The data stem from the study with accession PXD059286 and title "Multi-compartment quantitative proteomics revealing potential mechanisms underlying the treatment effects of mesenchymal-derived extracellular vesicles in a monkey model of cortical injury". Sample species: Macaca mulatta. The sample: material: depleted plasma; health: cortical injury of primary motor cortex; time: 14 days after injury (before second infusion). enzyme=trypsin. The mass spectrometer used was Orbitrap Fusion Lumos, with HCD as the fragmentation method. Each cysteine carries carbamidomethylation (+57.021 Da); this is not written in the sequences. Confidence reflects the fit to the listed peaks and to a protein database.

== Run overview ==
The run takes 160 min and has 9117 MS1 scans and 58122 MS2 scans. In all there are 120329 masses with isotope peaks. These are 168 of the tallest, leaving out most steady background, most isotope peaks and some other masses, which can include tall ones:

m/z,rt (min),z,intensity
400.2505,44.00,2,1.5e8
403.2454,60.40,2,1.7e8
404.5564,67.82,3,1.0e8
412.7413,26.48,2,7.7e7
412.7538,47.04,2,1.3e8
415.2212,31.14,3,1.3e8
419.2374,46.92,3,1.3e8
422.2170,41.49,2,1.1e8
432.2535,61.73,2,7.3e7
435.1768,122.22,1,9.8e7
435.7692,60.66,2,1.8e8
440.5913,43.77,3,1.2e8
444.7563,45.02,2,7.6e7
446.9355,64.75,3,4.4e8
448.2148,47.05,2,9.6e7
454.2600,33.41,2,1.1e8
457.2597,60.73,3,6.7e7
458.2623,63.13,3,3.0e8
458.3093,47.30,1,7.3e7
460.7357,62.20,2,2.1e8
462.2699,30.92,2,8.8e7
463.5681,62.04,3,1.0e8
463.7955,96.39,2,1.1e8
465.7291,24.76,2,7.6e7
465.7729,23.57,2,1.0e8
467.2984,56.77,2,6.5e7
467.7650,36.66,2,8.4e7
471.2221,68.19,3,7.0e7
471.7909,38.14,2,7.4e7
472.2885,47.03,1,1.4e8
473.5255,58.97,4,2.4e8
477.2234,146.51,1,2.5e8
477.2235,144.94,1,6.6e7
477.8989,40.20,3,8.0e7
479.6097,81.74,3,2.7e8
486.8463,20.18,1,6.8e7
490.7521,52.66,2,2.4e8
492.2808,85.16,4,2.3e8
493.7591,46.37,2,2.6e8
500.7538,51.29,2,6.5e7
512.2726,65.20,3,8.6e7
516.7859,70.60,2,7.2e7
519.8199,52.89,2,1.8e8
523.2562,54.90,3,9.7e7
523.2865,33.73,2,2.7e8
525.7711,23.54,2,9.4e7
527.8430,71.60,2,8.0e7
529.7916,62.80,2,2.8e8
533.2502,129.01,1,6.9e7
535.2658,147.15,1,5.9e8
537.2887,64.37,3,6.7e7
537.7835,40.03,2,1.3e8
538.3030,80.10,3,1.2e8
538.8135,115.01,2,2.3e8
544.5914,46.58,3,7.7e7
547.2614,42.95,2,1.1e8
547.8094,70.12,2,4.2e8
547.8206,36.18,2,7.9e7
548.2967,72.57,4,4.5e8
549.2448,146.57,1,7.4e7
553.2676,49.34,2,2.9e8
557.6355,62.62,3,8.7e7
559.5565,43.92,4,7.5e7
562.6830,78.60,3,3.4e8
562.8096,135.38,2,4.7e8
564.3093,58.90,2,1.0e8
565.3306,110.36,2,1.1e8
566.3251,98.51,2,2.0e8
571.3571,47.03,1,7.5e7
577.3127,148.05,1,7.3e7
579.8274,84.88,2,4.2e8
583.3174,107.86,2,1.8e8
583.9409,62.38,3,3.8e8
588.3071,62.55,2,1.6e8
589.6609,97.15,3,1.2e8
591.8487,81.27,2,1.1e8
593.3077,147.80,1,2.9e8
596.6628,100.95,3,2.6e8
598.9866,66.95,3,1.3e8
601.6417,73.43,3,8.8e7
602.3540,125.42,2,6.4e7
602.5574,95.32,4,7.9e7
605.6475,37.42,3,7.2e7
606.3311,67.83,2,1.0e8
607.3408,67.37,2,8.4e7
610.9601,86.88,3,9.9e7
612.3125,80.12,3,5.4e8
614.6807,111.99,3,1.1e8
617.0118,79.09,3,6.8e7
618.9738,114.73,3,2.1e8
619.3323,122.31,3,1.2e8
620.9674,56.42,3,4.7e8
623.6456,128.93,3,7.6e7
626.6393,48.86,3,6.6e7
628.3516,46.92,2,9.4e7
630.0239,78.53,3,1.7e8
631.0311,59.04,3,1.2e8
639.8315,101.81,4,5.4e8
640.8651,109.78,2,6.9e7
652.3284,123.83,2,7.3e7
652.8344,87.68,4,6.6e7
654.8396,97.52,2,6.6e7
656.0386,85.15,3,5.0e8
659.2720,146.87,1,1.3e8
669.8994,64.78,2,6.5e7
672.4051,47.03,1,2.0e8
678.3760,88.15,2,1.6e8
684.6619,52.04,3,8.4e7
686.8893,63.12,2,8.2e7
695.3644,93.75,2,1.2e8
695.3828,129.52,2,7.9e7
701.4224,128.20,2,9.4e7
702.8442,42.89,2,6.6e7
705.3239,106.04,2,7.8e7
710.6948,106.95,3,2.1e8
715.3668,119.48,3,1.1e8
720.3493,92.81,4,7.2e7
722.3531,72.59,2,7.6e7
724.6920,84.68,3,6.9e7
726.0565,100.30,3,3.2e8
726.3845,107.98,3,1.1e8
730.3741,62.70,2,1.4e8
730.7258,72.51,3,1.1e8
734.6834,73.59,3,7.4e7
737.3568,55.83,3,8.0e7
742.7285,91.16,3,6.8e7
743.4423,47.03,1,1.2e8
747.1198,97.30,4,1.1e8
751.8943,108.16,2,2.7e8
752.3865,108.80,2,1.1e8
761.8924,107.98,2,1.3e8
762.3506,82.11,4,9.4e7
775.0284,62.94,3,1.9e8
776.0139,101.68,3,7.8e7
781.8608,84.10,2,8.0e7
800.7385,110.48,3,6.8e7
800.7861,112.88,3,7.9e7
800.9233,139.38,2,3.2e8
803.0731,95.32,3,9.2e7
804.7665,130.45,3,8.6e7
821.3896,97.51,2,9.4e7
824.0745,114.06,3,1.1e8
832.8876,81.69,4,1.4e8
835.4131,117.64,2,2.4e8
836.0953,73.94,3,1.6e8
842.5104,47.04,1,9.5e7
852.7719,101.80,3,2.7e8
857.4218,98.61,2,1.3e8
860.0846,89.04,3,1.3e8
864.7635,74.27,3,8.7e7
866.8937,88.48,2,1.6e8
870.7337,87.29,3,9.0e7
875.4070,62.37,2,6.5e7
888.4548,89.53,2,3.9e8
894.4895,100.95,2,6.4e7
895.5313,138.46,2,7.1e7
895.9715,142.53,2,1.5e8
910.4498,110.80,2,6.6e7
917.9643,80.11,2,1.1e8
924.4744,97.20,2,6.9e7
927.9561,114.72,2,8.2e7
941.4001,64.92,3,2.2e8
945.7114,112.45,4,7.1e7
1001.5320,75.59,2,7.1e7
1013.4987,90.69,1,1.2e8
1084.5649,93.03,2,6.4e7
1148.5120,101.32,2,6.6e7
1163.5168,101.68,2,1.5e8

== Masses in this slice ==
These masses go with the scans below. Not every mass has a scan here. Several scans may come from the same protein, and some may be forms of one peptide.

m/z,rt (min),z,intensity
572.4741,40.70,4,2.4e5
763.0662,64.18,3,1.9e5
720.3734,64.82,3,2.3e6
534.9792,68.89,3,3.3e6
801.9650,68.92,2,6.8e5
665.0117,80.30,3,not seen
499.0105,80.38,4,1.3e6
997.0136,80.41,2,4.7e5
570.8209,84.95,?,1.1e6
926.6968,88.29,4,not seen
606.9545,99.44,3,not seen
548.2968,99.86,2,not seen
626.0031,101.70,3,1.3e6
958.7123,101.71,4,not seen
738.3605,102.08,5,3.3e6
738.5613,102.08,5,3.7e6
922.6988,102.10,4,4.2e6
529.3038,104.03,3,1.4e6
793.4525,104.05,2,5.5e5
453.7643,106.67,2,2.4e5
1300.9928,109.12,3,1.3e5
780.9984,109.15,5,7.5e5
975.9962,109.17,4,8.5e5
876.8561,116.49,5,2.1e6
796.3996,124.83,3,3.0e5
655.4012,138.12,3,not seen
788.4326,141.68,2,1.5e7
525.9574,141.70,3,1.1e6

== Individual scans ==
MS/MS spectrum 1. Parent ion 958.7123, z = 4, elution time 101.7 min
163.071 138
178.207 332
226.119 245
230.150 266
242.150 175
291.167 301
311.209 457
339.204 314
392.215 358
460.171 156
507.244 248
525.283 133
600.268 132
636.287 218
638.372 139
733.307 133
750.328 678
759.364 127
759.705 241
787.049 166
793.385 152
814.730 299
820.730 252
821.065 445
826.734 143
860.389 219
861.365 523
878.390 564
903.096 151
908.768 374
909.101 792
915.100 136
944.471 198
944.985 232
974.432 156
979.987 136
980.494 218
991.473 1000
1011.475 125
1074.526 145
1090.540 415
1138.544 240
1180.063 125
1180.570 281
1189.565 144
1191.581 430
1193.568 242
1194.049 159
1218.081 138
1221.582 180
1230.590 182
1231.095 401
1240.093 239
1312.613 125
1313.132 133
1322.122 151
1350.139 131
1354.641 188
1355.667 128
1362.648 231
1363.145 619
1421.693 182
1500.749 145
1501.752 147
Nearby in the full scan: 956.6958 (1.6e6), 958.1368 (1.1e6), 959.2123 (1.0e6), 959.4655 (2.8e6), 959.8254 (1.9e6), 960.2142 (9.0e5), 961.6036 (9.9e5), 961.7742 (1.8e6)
Rank 1: APGIWLLHCHVTDHIHAGMETTYTVLQNEDTKSG (confidence 0.99)
Source protein: Ceruloplasmin (CP, A0A1D5QT32)
Annotated peaks:
163.071 y2
291.167 y3
392.215 y4
507.244 y5
636.287 y6
750.328 y7
878.390 y8
991.473 y9
1090.540 y10
1191.581 y11
1354.641 y12
226.119 b3
339.204 b4
525.283 b5
638.372 b6
1500.749 b13
944.471 b16^2
979.987 b17^2
1138.544 b20^2
759.364 b20^3
826.734 b22^3
733.307 y7-NH3
860.389 y8-H2O
861.365 y8-NH3
974.432 y9-NH3
1180.063 b21-H2O^2
1230.590 b22-H2O^2
1362.648 b24-H2O^2
311.209 a4
230.150 TK internal
242.150 LQ internal
460.171 NEDT internal
759.705 b20^3 M+1
980.494 b17^2 M+1
1180.570 b21-H2O^2 M+1
1231.095 b22-H2O^2 M+1
1363.145 b24-H2O^2 M+1
1501.752 b13 M+1

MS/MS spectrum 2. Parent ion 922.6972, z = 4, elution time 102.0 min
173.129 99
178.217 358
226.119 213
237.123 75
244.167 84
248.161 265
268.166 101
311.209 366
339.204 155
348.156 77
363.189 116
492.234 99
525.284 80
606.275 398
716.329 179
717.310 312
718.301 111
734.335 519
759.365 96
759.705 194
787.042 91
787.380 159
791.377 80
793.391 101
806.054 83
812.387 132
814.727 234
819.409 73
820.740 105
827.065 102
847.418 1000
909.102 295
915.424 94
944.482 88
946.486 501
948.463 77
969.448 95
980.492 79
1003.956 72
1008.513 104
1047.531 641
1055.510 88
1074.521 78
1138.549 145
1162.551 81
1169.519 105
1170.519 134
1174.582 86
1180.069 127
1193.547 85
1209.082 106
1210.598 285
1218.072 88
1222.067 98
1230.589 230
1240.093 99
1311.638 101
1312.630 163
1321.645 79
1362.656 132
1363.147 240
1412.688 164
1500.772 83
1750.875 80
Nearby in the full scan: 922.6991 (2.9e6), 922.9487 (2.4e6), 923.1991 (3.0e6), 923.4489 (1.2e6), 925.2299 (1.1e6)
Against scan 1, this peptide measures about 144.06 Da lighter. Shared peaks include scan 1's b3, b4, b5, b16^2, b20^2 and b20^3. Moved by the same mass: that scan's y4 to 248.161 (y2 here), y5 to 363.189 (y3 here), y6 to 492.234 (y4 here), y7 to 606.275 (y5 here), y8 to 734.335 (y6 here).
Rank 1: APGIWLLHCHVTDHIHAGMETTYTVLQNEDTK (confidence 0.99)
Source protein: Ceruloplasmin (CP, A0A1D5QT32)
Annotated peaks:
248.161 y2
363.189 y3
492.234 y4
606.275 y5
734.335 y6
847.418 y7
946.486 y8
1047.531 y9
1210.598 y10
1311.638 y11
1412.688 y12
969.448 y17^2
226.119 b3
339.204 b4
525.284 b5
819.409 b14^2
1750.875 b15
944.482 b16^2
1008.513 b18^2
1138.549 b20^2
759.365 b20^3
716.329 y6-H2O
717.310 y6-NH3
1180.069 b21-H2O^2
1230.589 b22-H2O^2
1362.656 b24-H2O^2
311.209 a4
268.166 PGI internal
759.705 b20^3 M+1
1363.147 b24-H2O^2 M+1

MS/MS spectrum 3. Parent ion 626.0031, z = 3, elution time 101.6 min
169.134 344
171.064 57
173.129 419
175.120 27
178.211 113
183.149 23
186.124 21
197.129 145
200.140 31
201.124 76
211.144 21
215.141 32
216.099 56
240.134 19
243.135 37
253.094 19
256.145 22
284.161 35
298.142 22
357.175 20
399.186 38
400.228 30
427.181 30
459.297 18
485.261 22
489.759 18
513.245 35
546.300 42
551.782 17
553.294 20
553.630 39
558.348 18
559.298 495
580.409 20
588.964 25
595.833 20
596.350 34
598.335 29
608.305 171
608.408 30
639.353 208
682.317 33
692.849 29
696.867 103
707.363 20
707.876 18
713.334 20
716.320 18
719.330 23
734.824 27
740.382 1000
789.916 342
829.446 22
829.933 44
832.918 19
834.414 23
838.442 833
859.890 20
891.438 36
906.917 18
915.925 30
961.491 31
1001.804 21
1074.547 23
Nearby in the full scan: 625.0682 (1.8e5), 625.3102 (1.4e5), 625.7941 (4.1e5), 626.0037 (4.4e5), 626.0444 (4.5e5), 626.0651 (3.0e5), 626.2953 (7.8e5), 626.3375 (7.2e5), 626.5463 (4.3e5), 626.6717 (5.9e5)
Rank 1: SLPVSDSVLSGFEQRVR (confidence 0.99)
Source protein: Complement component C8 gamma chain (C8G, F7GRA6)
Annotated peaks:
175.120 y1
558.348 y4
489.759 y8^2
546.300 y9^2
595.833 y10^2
639.353 y11^2
696.867 y12^2
740.382 y13^2
789.916 y14^2
838.442 y15^2
559.298 y15^3
201.124 b2
961.491 y8-NH3
829.933 y15-NH3^2
173.129 a2
169.134 PV-CO internal
183.149 LP-CO internal
197.129 PV internal
211.144 LP internal
284.161 PVS internal
399.186 PVSD internal

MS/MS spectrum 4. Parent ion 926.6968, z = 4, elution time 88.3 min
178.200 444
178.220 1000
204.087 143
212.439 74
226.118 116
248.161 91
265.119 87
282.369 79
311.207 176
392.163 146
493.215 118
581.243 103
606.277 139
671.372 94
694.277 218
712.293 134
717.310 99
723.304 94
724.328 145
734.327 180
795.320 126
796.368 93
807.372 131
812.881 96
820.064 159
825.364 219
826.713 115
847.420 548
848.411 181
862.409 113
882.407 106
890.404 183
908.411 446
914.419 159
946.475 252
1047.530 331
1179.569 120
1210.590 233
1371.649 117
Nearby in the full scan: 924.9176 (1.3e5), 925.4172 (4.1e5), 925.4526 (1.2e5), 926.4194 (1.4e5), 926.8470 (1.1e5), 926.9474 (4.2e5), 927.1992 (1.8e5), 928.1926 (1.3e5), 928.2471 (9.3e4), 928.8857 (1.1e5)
Relative to scan 2, this peptide measures about 16.00 Da heavier. The peaks in common include that scan's b3, y2, y5, y6, y7, y8, y9 and y10.
Rank 1: APGIWLLHCHVTDHIHAGM(ox)ETTYTVLQNEDTK (confidence 0.90)
Source protein: Ceruloplasmin (CP, A0A1D5QT32)
Annotated peaks:
248.161 y2
606.277 y5
734.327 y6
847.420 y7
946.475 y8
1047.530 y9
1210.590 y10
807.372 y21^3
226.118 b3
717.310 y6-NH3

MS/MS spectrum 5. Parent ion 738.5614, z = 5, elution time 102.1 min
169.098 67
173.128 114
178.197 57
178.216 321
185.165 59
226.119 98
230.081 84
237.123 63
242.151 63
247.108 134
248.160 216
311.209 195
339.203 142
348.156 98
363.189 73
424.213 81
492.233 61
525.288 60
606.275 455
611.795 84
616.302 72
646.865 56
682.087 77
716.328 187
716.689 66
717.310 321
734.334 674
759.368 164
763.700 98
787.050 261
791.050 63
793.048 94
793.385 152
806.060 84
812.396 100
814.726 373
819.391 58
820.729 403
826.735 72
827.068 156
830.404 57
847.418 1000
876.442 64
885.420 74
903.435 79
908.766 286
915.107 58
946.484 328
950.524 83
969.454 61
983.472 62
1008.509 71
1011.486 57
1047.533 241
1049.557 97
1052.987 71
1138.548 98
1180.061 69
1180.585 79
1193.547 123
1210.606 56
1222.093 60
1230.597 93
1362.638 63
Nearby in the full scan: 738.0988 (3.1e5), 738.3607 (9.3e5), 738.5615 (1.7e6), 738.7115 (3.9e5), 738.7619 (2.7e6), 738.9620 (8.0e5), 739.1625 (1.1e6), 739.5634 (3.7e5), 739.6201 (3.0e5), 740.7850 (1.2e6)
Rank 1: APGIWLLHCHVTDHIHAGMETTYTVLQNEDTK picked at isotope +1 (confidence 0.99)
Source protein: Ceruloplasmin (CP, A0A1D5QT32)
Annotated peaks:
248.160 y2
363.189 y3
492.233 y4
606.275 y5
734.334 y6
847.418 y7
424.213 y7^2
946.484 y8
1047.533 y9
1210.606 y10
969.454 y17^2
169.098 b2
226.119 b3
339.203 b4
525.288 b5
1008.509 b18^2
1138.548 b20^2
759.368 b20^3
793.048 b21^3
826.735 b22^3
716.328 y6-H2O
717.310 y6-NH3
1180.061 b21-H2O^2
1230.597 b22-H2O^2
1362.638 b24-H2O^2
311.209 a4
242.151 LQ internal
793.385 b21^3 M+1
827.068 b22^3 M+1

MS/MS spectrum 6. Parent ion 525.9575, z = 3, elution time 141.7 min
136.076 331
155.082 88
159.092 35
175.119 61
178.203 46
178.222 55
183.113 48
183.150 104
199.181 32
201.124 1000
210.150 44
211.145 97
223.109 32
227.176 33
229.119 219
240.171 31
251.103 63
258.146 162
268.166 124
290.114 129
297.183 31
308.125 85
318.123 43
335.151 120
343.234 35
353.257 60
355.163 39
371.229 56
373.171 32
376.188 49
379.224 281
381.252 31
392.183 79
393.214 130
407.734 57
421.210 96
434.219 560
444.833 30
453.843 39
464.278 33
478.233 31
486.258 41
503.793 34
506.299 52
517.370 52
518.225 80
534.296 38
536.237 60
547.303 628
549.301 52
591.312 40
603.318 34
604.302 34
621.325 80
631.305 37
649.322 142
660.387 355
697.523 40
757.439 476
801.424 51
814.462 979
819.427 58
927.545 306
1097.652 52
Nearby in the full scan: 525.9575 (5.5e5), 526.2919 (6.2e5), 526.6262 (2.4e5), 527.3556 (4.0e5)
Rank 1: DLYSGLIGPLIVCR (confidence 0.99)
Source protein: Ceruloplasmin (CP, A0A1D5QT32)
Annotated peaks:
175.119 y1
335.151 y2
434.219 y3
547.303 y4
660.387 y5
757.439 y6
379.224 y6^2
814.462 y7
407.734 y7^2
927.545 y8
464.278 y8^2
1097.652 y10
229.119 b2
392.183 b3
536.237 b5
649.322 b6
819.427 b8
318.123 y2-NH3
518.225 b5-H2O
631.305 b6-H2O
201.124 a2
621.325 a6
155.082 GP internal
183.150 PL-CO internal
199.181 LI-CO internal
211.145 PL internal
223.109 YS-CO internal
227.176 LI internal
251.103 YS internal
258.146 SGL internal
268.166 IGP internal
290.114 YSG-H2O internal
308.125 YSG internal
371.229 SGLI internal
381.252 LIGP internal
421.210 LYSG internal
136.076 immonium Y

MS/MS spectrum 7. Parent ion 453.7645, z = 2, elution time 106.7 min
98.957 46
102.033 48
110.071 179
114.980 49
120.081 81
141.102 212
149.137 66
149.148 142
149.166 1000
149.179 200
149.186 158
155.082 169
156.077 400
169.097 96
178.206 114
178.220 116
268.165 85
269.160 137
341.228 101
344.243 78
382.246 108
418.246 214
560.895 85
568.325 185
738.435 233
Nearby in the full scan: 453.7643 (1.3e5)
Rank 1: APGIWLLH (confidence 0.99)
Source protein: Ceruloplasmin (CP, A0A1D5QT32)
Annotated peaks:
156.077 y1
269.160 y2
382.246 y3
568.325 y4
738.435 y6
418.246 y7^2
169.097 b2
141.102 a2
155.082 PG internal
268.165 PGI internal
110.071 immonium H

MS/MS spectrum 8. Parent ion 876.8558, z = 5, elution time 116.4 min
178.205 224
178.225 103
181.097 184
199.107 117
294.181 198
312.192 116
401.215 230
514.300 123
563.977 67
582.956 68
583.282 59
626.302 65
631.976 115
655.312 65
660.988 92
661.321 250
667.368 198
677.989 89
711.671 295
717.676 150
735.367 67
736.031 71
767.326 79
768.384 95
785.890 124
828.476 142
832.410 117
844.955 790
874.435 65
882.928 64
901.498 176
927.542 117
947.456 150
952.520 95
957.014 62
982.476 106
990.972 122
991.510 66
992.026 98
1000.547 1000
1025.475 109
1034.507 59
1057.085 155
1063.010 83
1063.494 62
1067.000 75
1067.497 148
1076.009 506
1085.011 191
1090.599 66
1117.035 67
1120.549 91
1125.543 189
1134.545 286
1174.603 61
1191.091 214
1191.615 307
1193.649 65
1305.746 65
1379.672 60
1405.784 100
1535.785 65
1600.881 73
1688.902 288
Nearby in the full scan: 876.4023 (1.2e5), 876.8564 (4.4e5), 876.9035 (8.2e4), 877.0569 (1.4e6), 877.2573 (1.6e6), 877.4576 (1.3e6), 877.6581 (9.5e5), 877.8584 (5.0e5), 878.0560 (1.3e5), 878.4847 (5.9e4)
Rank 1: NMATRPYSIHAHGVQTESSTVIPTLPGETLTYVWKIPER (confidence 0.90)
Source protein: Ceruloplasmin (CP, A0A1D5QT32)
Annotated peaks:
401.215 y3
514.300 y4
828.476 y6
927.542 y7
1090.599 y8
1405.784 y11
1688.902 y14
844.955 y14^2
901.498 y15^2
1000.547 y17^2
667.368 y17^3
1057.085 y18^2
1034.507 b9
1379.672 b12
768.384 b14^2
832.410 b15^2
882.928 b16^2
947.456 b17^2
631.976 b17^3
990.972 b18^2
660.988 b18^3
1085.011 b20^2
1134.545 b21^2
1191.091 b22^2
992.026 y17-NH3^2
1025.475 b19-H2O^2
1076.009 b20-H2O^2
1125.543 b21-H2O^2
181.097 PT-H2O internal
199.107 PT internal
294.181 IPT-H2O internal
312.192 IPT internal

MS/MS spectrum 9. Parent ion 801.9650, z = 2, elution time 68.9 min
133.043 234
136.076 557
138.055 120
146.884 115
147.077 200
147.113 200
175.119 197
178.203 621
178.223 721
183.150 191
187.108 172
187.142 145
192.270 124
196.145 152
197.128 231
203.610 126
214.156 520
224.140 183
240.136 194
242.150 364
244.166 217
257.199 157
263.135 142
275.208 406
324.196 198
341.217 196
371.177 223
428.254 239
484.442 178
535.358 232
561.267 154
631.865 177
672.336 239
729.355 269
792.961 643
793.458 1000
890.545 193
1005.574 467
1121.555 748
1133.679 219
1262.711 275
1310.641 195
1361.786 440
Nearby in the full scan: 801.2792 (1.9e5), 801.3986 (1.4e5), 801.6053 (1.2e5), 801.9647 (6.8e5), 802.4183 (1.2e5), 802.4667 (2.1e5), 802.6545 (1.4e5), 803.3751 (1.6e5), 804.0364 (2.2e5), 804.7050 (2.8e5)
Rank 1: QLVEKDLQNFLKK (confidence 0.99)
Source protein: Protein S100 (S100A9, F7F8G8)
Annotated peaks:
147.113 y1
275.208 y2
535.358 y4
890.545 y7
1005.574 y8
1133.679 y9
1262.711 y10
631.865 y10^2
1361.786 y11
242.150 b2
341.217 b3
257.199 y2-H2O
224.140 b2-H2O
324.196 b3-NH3
214.156 a2
792.961 prec-H2O^2
793.458 prec-NH3^2

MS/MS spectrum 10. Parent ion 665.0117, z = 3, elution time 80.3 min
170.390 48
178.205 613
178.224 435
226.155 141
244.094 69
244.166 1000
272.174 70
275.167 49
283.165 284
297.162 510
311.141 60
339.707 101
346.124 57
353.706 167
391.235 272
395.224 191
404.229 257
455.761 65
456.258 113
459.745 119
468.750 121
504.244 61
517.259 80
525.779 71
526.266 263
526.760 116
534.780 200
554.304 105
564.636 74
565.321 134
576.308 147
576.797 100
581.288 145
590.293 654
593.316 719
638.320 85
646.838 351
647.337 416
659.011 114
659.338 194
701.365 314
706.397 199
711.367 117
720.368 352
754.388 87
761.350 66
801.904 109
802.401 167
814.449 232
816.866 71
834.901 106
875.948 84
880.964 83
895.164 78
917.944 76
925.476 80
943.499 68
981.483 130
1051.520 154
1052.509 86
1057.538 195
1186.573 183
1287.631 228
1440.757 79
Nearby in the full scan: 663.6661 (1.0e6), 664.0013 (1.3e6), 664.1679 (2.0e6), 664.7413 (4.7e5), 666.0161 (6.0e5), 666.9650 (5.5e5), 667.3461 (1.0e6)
Rank 1: VREAHLTEDQIFYFPK (confidence 0.99)
Source protein: Complement component C8 gamma chain (C8G, F7GRA6)
Annotated peaks:
244.166 y2
391.235 y3
554.304 y4
701.365 y5
814.449 y6
1057.538 y8
1186.573 y9
1287.631 y10
456.258 b4
593.316 b5
297.162 b5^2
706.397 b6
353.706 b6^2
404.229 b7^2
468.750 b8^2
1051.520 b9
526.266 b9^2
590.293 b10^2
646.838 b11^2
720.368 b12^2
801.904 b13^2
226.155 y2-H2O
925.476 y7-NH3
395.224 b7-H2O^2
459.745 b8-H2O^2
517.259 b9-H2O^2
581.288 b10-H2O^2
638.320 b11-NH3^2
711.367 b12-H2O^2
565.321 a5
659.011 prec-H2O^3
659.338 prec-NH3^3
244.094 DQ internal
311.141 FY internal
346.124 TED internal
504.244 DQIF internal
647.337 b11^2 M+1
802.401 b13^2 M+1

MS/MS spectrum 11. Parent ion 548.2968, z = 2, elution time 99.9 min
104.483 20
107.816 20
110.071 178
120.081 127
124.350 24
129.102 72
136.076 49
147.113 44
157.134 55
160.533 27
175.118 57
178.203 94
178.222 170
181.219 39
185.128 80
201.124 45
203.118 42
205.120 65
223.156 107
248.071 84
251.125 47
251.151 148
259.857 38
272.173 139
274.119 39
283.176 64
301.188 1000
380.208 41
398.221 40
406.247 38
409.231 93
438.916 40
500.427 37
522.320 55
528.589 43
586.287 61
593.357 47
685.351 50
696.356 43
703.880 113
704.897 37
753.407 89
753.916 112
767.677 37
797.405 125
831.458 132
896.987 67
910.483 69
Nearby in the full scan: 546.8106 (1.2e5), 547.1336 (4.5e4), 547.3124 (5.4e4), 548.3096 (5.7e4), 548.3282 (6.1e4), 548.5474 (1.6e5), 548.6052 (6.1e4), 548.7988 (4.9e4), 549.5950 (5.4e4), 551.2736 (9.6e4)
Rank 1: unassigned

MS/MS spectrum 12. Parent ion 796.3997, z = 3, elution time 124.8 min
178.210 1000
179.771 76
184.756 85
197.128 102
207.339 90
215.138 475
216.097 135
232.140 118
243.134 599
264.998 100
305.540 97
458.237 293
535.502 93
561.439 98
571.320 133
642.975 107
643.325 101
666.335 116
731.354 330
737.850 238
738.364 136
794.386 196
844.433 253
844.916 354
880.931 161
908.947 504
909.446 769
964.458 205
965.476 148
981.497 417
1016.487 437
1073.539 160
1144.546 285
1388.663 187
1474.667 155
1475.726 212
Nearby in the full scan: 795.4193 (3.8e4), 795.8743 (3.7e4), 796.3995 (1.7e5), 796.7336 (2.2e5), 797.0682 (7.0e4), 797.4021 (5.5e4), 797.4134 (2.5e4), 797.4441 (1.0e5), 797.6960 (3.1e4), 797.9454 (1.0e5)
Rank 1: ELLSQGATLSGWYHLCLPEGR (confidence 0.99)
Source protein: Ficolin 3 (FCN3, A0A5F7ZYX8)
Annotated peaks:
232.140 y2
458.237 y4
731.354 y6
844.433 y7
981.497 y8
1144.546 y9
1474.667 y12
737.850 y12^2
794.386 y13^2
844.916 y14^2
1016.487 y18^2
243.134 b2
571.320 b5
908.947 b16^2
965.476 b17^2
964.458 y8-NH3
1388.663 b13-H2O
215.138 a2
216.097 SQ internal
909.446 b16^2 M+1

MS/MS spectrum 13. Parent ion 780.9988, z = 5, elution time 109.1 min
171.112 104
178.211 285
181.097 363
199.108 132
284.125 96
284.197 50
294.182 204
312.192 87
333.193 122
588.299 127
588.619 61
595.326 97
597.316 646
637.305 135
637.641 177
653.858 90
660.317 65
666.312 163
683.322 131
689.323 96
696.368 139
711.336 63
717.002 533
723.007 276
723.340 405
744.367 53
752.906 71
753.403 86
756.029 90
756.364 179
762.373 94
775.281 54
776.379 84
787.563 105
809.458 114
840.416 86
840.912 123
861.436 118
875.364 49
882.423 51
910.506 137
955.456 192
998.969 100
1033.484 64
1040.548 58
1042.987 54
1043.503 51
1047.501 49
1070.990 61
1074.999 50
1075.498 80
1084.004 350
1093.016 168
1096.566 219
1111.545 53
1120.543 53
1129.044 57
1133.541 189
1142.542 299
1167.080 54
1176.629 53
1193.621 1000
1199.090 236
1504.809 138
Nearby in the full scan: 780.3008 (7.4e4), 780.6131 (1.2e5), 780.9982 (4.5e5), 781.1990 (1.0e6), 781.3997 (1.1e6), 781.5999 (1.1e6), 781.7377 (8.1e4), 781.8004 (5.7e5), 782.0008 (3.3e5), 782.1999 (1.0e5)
Rank 1: NM(ox)ATRPYSIHAHGVQTESSTVIPTLPGETLTYVWK (confidence 0.90)
Source protein: Ceruloplasmin (CP, A0A1D5QT32)
Annotated peaks:
333.193 y2
595.326 y4
696.368 y5
809.458 y6
910.506 y7
1096.566 y9
1193.621 y10
597.316 y10^2
653.858 y11^2
1504.809 y13
752.906 y13^2
776.379 b14^2
840.416 b15^2
955.456 b17^2
637.305 b17^3
998.969 b18^2
666.312 b18^3
1093.016 b20^2
1142.542 b21^2
1199.090 b22^2
1033.484 b9-NH3
689.323 b12-H2O^2
882.423 b16-NH3^2
1084.004 b20-H2O^2
1133.541 b21-H2O^2
171.112 PT-CO internal
181.097 PT-H2O internal
199.108 PT internal
284.125 PGE internal
294.182 IPT-H2O internal
312.192 IPT internal
637.641 b17^3 M+1
753.403 y13^2 M+1
840.912 b15^2 M+1

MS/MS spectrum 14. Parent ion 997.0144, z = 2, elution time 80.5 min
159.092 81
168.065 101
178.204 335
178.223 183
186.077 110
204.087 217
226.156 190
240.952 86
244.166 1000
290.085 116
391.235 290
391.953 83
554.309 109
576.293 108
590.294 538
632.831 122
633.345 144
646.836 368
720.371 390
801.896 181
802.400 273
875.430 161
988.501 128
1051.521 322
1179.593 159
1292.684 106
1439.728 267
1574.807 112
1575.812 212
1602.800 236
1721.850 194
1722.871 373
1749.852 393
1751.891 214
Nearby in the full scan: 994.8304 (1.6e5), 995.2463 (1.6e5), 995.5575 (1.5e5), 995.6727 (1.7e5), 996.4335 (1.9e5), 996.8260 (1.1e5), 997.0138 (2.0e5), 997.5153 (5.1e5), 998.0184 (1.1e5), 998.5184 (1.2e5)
Same neutral mass as scan 10, in a different charge state and at about the same time. Shared peaks include that scan's b9, b10^2, b11^2, b12^2, b13^2, y2 and y3.
Rank 1: VREAHLTEDQIFYFPK (confidence 0.90)
Source protein: Complement component C8 gamma chain (C8G, F7GRA6)
Annotated peaks:
244.166 y2
391.235 y3
1051.521 b9
1179.593 b10
590.294 b10^2
646.836 b11^2
1439.728 b12
720.371 b12^2
1602.800 b13
801.896 b13^2
1749.852 b14
875.430 b14^2
226.156 y2-H2O
576.293 b5-NH3
1574.807 a13
988.501 prec-NH3^2
802.400 b13^2 M+1
1575.812 a13 M+1

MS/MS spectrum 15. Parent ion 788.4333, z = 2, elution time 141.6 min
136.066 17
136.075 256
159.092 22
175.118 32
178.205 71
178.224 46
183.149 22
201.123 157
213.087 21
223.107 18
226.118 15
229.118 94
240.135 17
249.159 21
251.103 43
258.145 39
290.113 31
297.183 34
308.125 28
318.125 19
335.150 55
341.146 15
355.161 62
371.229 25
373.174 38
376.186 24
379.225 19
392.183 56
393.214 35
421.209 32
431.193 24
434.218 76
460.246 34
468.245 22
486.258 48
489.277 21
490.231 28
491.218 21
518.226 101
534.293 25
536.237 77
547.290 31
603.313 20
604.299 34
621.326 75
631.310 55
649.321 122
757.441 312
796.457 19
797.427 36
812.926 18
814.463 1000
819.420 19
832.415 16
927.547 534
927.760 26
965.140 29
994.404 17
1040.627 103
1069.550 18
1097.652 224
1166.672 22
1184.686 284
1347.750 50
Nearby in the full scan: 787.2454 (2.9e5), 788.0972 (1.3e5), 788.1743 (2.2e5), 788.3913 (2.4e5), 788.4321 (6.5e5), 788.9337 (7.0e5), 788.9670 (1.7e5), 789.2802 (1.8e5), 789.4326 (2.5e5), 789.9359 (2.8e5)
Same neutral mass as scan 6, in a different charge state and at about the same time. Shared peaks include that scan's b8, y1, y2, y3, y6, y7, y8 and y10.
Rank 1: DLYSGLIGPLIVCR (confidence 0.99)
Source protein: Ceruloplasmin (CP, A0A1D5QT32)
Annotated peaks:
175.118 y1
335.150 y2
434.218 y3
757.441 y6
814.463 y7
927.547 y8
1040.627 y9
1097.652 y10
1184.686 y11
1347.750 y12
229.118 b2
392.183 b3
536.237 b5
649.321 b6
819.420 b8
318.125 y2-NH3
1166.672 y11-H2O
518.226 b5-H2O
631.310 b6-H2O
201.123 a2
621.326 a6
223.107 YS-CO internal
240.135 SGL-H2O internal
251.103 YS internal
258.145 SGL internal
290.113 YSG-H2O internal
308.125 YSG internal
371.229 SGLI internal
421.209 LYSG internal
136.075 immonium Y

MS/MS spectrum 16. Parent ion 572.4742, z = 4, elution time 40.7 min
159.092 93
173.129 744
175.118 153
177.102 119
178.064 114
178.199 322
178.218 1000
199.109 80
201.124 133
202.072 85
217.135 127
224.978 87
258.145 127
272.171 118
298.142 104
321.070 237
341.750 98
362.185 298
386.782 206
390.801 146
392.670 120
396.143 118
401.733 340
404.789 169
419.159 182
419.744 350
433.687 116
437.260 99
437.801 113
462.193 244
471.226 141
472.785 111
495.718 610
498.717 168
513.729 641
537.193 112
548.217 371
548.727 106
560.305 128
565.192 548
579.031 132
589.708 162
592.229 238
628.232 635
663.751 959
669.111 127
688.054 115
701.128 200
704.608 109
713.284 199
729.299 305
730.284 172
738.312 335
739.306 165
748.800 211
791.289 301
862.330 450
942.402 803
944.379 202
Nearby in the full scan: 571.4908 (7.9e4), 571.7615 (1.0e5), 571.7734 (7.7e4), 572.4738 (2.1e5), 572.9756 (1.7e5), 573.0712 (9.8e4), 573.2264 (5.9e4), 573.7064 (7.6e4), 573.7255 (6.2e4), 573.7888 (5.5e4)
Rank 1: CCPFPEAVACGDGHHCCPR (confidence 0.99)
Source protein: Progranulin (GRN, F7HAN1)
Annotated peaks:
175.118 y1
272.171 y2
592.229 y4
729.299 y5
433.687 y6^2
462.193 y7^2
548.217 y9^2
628.232 y10^2
419.159 y10^3
663.751 y11^2
713.284 y12^2
748.800 y13^2
321.070 b2
565.192 b4
791.289 b6
862.330 b7
298.142 PEA internal
471.226 PFPE internal

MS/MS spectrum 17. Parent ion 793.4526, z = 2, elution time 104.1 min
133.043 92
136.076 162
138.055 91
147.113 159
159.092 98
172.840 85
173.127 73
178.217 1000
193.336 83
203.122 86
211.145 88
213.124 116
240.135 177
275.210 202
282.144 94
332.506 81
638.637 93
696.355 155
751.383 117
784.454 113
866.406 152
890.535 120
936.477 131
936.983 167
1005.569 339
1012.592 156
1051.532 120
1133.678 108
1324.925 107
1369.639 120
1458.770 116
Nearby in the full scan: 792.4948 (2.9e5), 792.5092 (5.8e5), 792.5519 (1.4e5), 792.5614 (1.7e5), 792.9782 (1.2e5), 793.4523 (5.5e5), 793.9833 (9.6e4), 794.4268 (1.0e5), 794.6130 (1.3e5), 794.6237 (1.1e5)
Against scan 9, the neutral mass is about 17.02 Da lighter. Recurring here: scan 9's y1, y2, y7, y8 and y9.
Rank 1: (pyro)-QLVEKDLQNFLKK (confidence 0.99)
Source protein: Protein S100 (S100A9, F7F8G8)
Annotated peaks:
147.113 y1
275.210 y2
890.535 y7
1005.569 y8
1133.678 y9
696.355 b6
1051.532 b9
784.454 prec-H2O^2

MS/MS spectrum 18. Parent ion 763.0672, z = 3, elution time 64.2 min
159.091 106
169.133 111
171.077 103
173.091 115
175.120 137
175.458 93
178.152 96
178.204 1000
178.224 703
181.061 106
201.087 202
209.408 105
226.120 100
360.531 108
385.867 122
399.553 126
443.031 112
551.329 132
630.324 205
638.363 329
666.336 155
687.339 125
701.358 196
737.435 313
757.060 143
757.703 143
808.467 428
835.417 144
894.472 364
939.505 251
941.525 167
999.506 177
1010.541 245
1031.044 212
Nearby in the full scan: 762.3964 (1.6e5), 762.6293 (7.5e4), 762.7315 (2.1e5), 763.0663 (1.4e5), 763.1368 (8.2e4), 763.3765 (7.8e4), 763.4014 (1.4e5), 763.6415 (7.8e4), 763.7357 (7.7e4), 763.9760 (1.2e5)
Rank 1: AEATTLHVAPQGTAMAVSTFRK (confidence 0.90)
Source protein: Complement component C8 gamma chain (C8G, F7GRA6)
Annotated peaks:
551.329 y4
638.363 y5
737.435 y6
808.467 y7
939.505 y8
1010.541 y9
201.087 b2
894.472 b9
630.324 b13-H2O^2
666.336 b14-NH3^2
173.091 a2
757.060 prec-H2O^3
226.120 PQ internal

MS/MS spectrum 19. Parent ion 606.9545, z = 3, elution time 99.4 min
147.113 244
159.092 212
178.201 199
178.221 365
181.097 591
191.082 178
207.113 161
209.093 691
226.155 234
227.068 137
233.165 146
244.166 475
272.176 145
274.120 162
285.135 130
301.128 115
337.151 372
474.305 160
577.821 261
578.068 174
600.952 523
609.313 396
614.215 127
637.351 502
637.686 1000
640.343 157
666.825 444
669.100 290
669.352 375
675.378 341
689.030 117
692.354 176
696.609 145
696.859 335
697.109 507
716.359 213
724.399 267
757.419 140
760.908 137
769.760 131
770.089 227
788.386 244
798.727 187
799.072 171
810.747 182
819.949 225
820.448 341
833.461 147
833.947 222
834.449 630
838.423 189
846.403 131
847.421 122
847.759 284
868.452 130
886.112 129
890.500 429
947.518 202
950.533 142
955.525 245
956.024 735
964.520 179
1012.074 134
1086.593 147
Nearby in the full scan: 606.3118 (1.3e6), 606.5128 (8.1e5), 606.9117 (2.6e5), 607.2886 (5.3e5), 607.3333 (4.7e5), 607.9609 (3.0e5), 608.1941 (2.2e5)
Rank 1: QDGSVDFFRPWSSYK (confidence 0.90)
Source protein: Ficolin 3 (FCN3, A0A5F7ZYX8)
Annotated peaks:
147.113 y1
609.313 y9^2
666.825 y10^2
716.359 y11^2
788.386 y13^2
227.068 b2-NH3
600.952 prec-H2O^3
159.092 immonium W

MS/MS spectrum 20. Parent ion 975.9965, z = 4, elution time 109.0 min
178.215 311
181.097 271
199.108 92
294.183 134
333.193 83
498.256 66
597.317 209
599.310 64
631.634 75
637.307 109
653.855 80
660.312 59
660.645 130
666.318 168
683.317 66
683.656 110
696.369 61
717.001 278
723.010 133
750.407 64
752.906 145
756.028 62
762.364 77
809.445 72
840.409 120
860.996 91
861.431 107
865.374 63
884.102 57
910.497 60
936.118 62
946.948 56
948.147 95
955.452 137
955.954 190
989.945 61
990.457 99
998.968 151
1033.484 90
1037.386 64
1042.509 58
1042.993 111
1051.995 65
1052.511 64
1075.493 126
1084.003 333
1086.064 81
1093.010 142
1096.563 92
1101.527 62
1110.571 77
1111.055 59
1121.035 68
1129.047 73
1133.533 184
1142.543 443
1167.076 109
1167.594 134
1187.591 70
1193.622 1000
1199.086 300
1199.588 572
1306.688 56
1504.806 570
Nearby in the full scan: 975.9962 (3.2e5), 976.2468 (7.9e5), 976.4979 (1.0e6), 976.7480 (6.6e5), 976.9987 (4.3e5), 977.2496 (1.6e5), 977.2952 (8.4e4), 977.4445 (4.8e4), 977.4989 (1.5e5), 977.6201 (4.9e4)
Same neutral mass as scan 13, at another charge and at about the same time. Shared peaks include scan 13's y6, y7, y9, y10, y10^2, y11^2, y13 and y13^2.
Rank 1: NM(ox)ATRPYSIHAHGVQTESSTVIPTLPGETLTYVWK (confidence 0.90)
Source protein: Ceruloplasmin (CP, A0A1D5QT32)
Annotated peaks:
333.193 y2
696.369 y5
809.445 y6
910.497 y7
1096.563 y9
1193.622 y10
597.317 y10^2
1306.688 y11
653.855 y11^2
1504.806 y13
752.906 y13^2
840.409 b15^2
955.452 b17^2
637.307 b17^3
998.968 b18^2
666.318 b18^3
1093.010 b20^2
1142.543 b21^2
1199.086 b22^2
1033.484 b9-NH3
946.948 b17-NH3^2
990.457 b18-NH3^2
1084.003 b20-H2O^2
1133.533 b21-H2O^2
181.097 PT-H2O internal
199.108 PT internal
498.256 PGETL internal
955.954 b17^2 M+1
1199.588 b22^2 M+1

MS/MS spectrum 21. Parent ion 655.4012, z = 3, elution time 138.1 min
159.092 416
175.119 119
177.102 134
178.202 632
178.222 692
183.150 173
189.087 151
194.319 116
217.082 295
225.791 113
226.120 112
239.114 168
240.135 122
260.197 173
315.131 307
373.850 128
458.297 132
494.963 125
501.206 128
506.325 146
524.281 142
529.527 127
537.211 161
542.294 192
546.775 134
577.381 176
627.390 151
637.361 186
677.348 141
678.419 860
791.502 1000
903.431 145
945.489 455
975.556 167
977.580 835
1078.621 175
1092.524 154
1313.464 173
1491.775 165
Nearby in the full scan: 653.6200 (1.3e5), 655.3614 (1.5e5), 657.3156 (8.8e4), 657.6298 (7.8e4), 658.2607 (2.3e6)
Rank 1: not identified

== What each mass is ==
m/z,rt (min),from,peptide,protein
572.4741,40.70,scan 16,CCPFPEAVACGDGHHCCPR,GRN
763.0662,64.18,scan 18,AEATTLHVAPQGTAMAVSTFRK,C8G
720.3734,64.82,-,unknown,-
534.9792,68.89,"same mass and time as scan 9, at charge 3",QLVEKDLQNFLKK,S100A9
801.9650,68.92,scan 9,QLVEKDLQNFLKK,S100A9
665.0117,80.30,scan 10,VREAHLTEDQIFYFPK,C8G
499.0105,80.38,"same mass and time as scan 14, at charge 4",VREAHLTEDQIFYFPK,C8G
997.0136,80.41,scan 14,VREAHLTEDQIFYFPK,C8G
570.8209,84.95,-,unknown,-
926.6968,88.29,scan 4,APGIWLLHCHVTDHIHAGM(ox)ETTYTVLQNEDTK,Ceruloplasmin (A0A1D5QT32)
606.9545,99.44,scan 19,QDGSVDFFRPWSSYK,FCN3
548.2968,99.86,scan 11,unknown,-
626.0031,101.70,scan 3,SLPVSDSVLSGFEQRVR,C8G
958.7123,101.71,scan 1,APGIWLLHCHVTDHIHAGMETTYTVLQNEDTKSG,Ceruloplasmin (A0A1D5QT32)
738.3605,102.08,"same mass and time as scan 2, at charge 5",APGIWLLHCHVTDHIHAGMETTYTVLQNEDTK,Ceruloplasmin (A0A1D5QT32)
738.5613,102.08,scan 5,APGIWLLHCHVTDHIHAGMETTYTVLQNEDTK picked at isotope +1,Ceruloplasmin (A0A1D5QT32)
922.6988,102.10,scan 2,APGIWLLHCHVTDHIHAGMETTYTVLQNEDTK,Ceruloplasmin (A0A1D5QT32)
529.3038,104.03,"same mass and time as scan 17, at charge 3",(pyro)-QLVEKDLQNFLKK,S100A9
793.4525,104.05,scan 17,(pyro)-QLVEKDLQNFLKK,S100A9
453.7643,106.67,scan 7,APGIWLLH,Ceruloplasmin (A0A1D5QT32)
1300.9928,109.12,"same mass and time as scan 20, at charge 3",NM(ox)ATRPYSIHAHGVQTESSTVIPTLPGETLTYVWK,Ceruloplasmin (A0A1D5QT32)
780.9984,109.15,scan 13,NM(ox)ATRPYSIHAHGVQTESSTVIPTLPGETLTYVWK,Ceruloplasmin (A0A1D5QT32)
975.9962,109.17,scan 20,NM(ox)ATRPYSIHAHGVQTESSTVIPTLPGETLTYVWK,Ceruloplasmin (A0A1D5QT32)
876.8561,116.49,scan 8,NMATRPYSIHAHGVQTESSTVIPTLPGETLTYVWKIPER,Ceruloplasmin (A0A1D5QT32)
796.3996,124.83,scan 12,ELLSQGATLSGWYHLCLPEGR,FCN3
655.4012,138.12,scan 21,unknown,-
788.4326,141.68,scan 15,DLYSGLIGPLIVCR,Ceruloplasmin (A0A1D5QT32)
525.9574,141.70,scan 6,DLYSGLIGPLIVCR,Ceruloplasmin (A0A1D5QT32)

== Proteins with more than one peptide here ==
- Scans 1, 2, 4, 5, 6, 7, 8, 13, 15 and 20: 6 peptides of Ceruloplasmin (CP, A0A1D5QT32). These scans cover residues 826-864, 888-901 and 1032-1065 of its 1065 residues.
- Scans 3, 10, 14 and 18: 3 peptides of Complement component C8 gamma chain (C8G, F7GRA6). These scans cover residues 70-91 and 154-184 of its 202 residues.
- Scans 12 and 19: 2 peptides of Ficolin 3 (FCN3, A0A5F7ZYX8). These scans cover residues 116-136 and 158-172 of its 320 residues.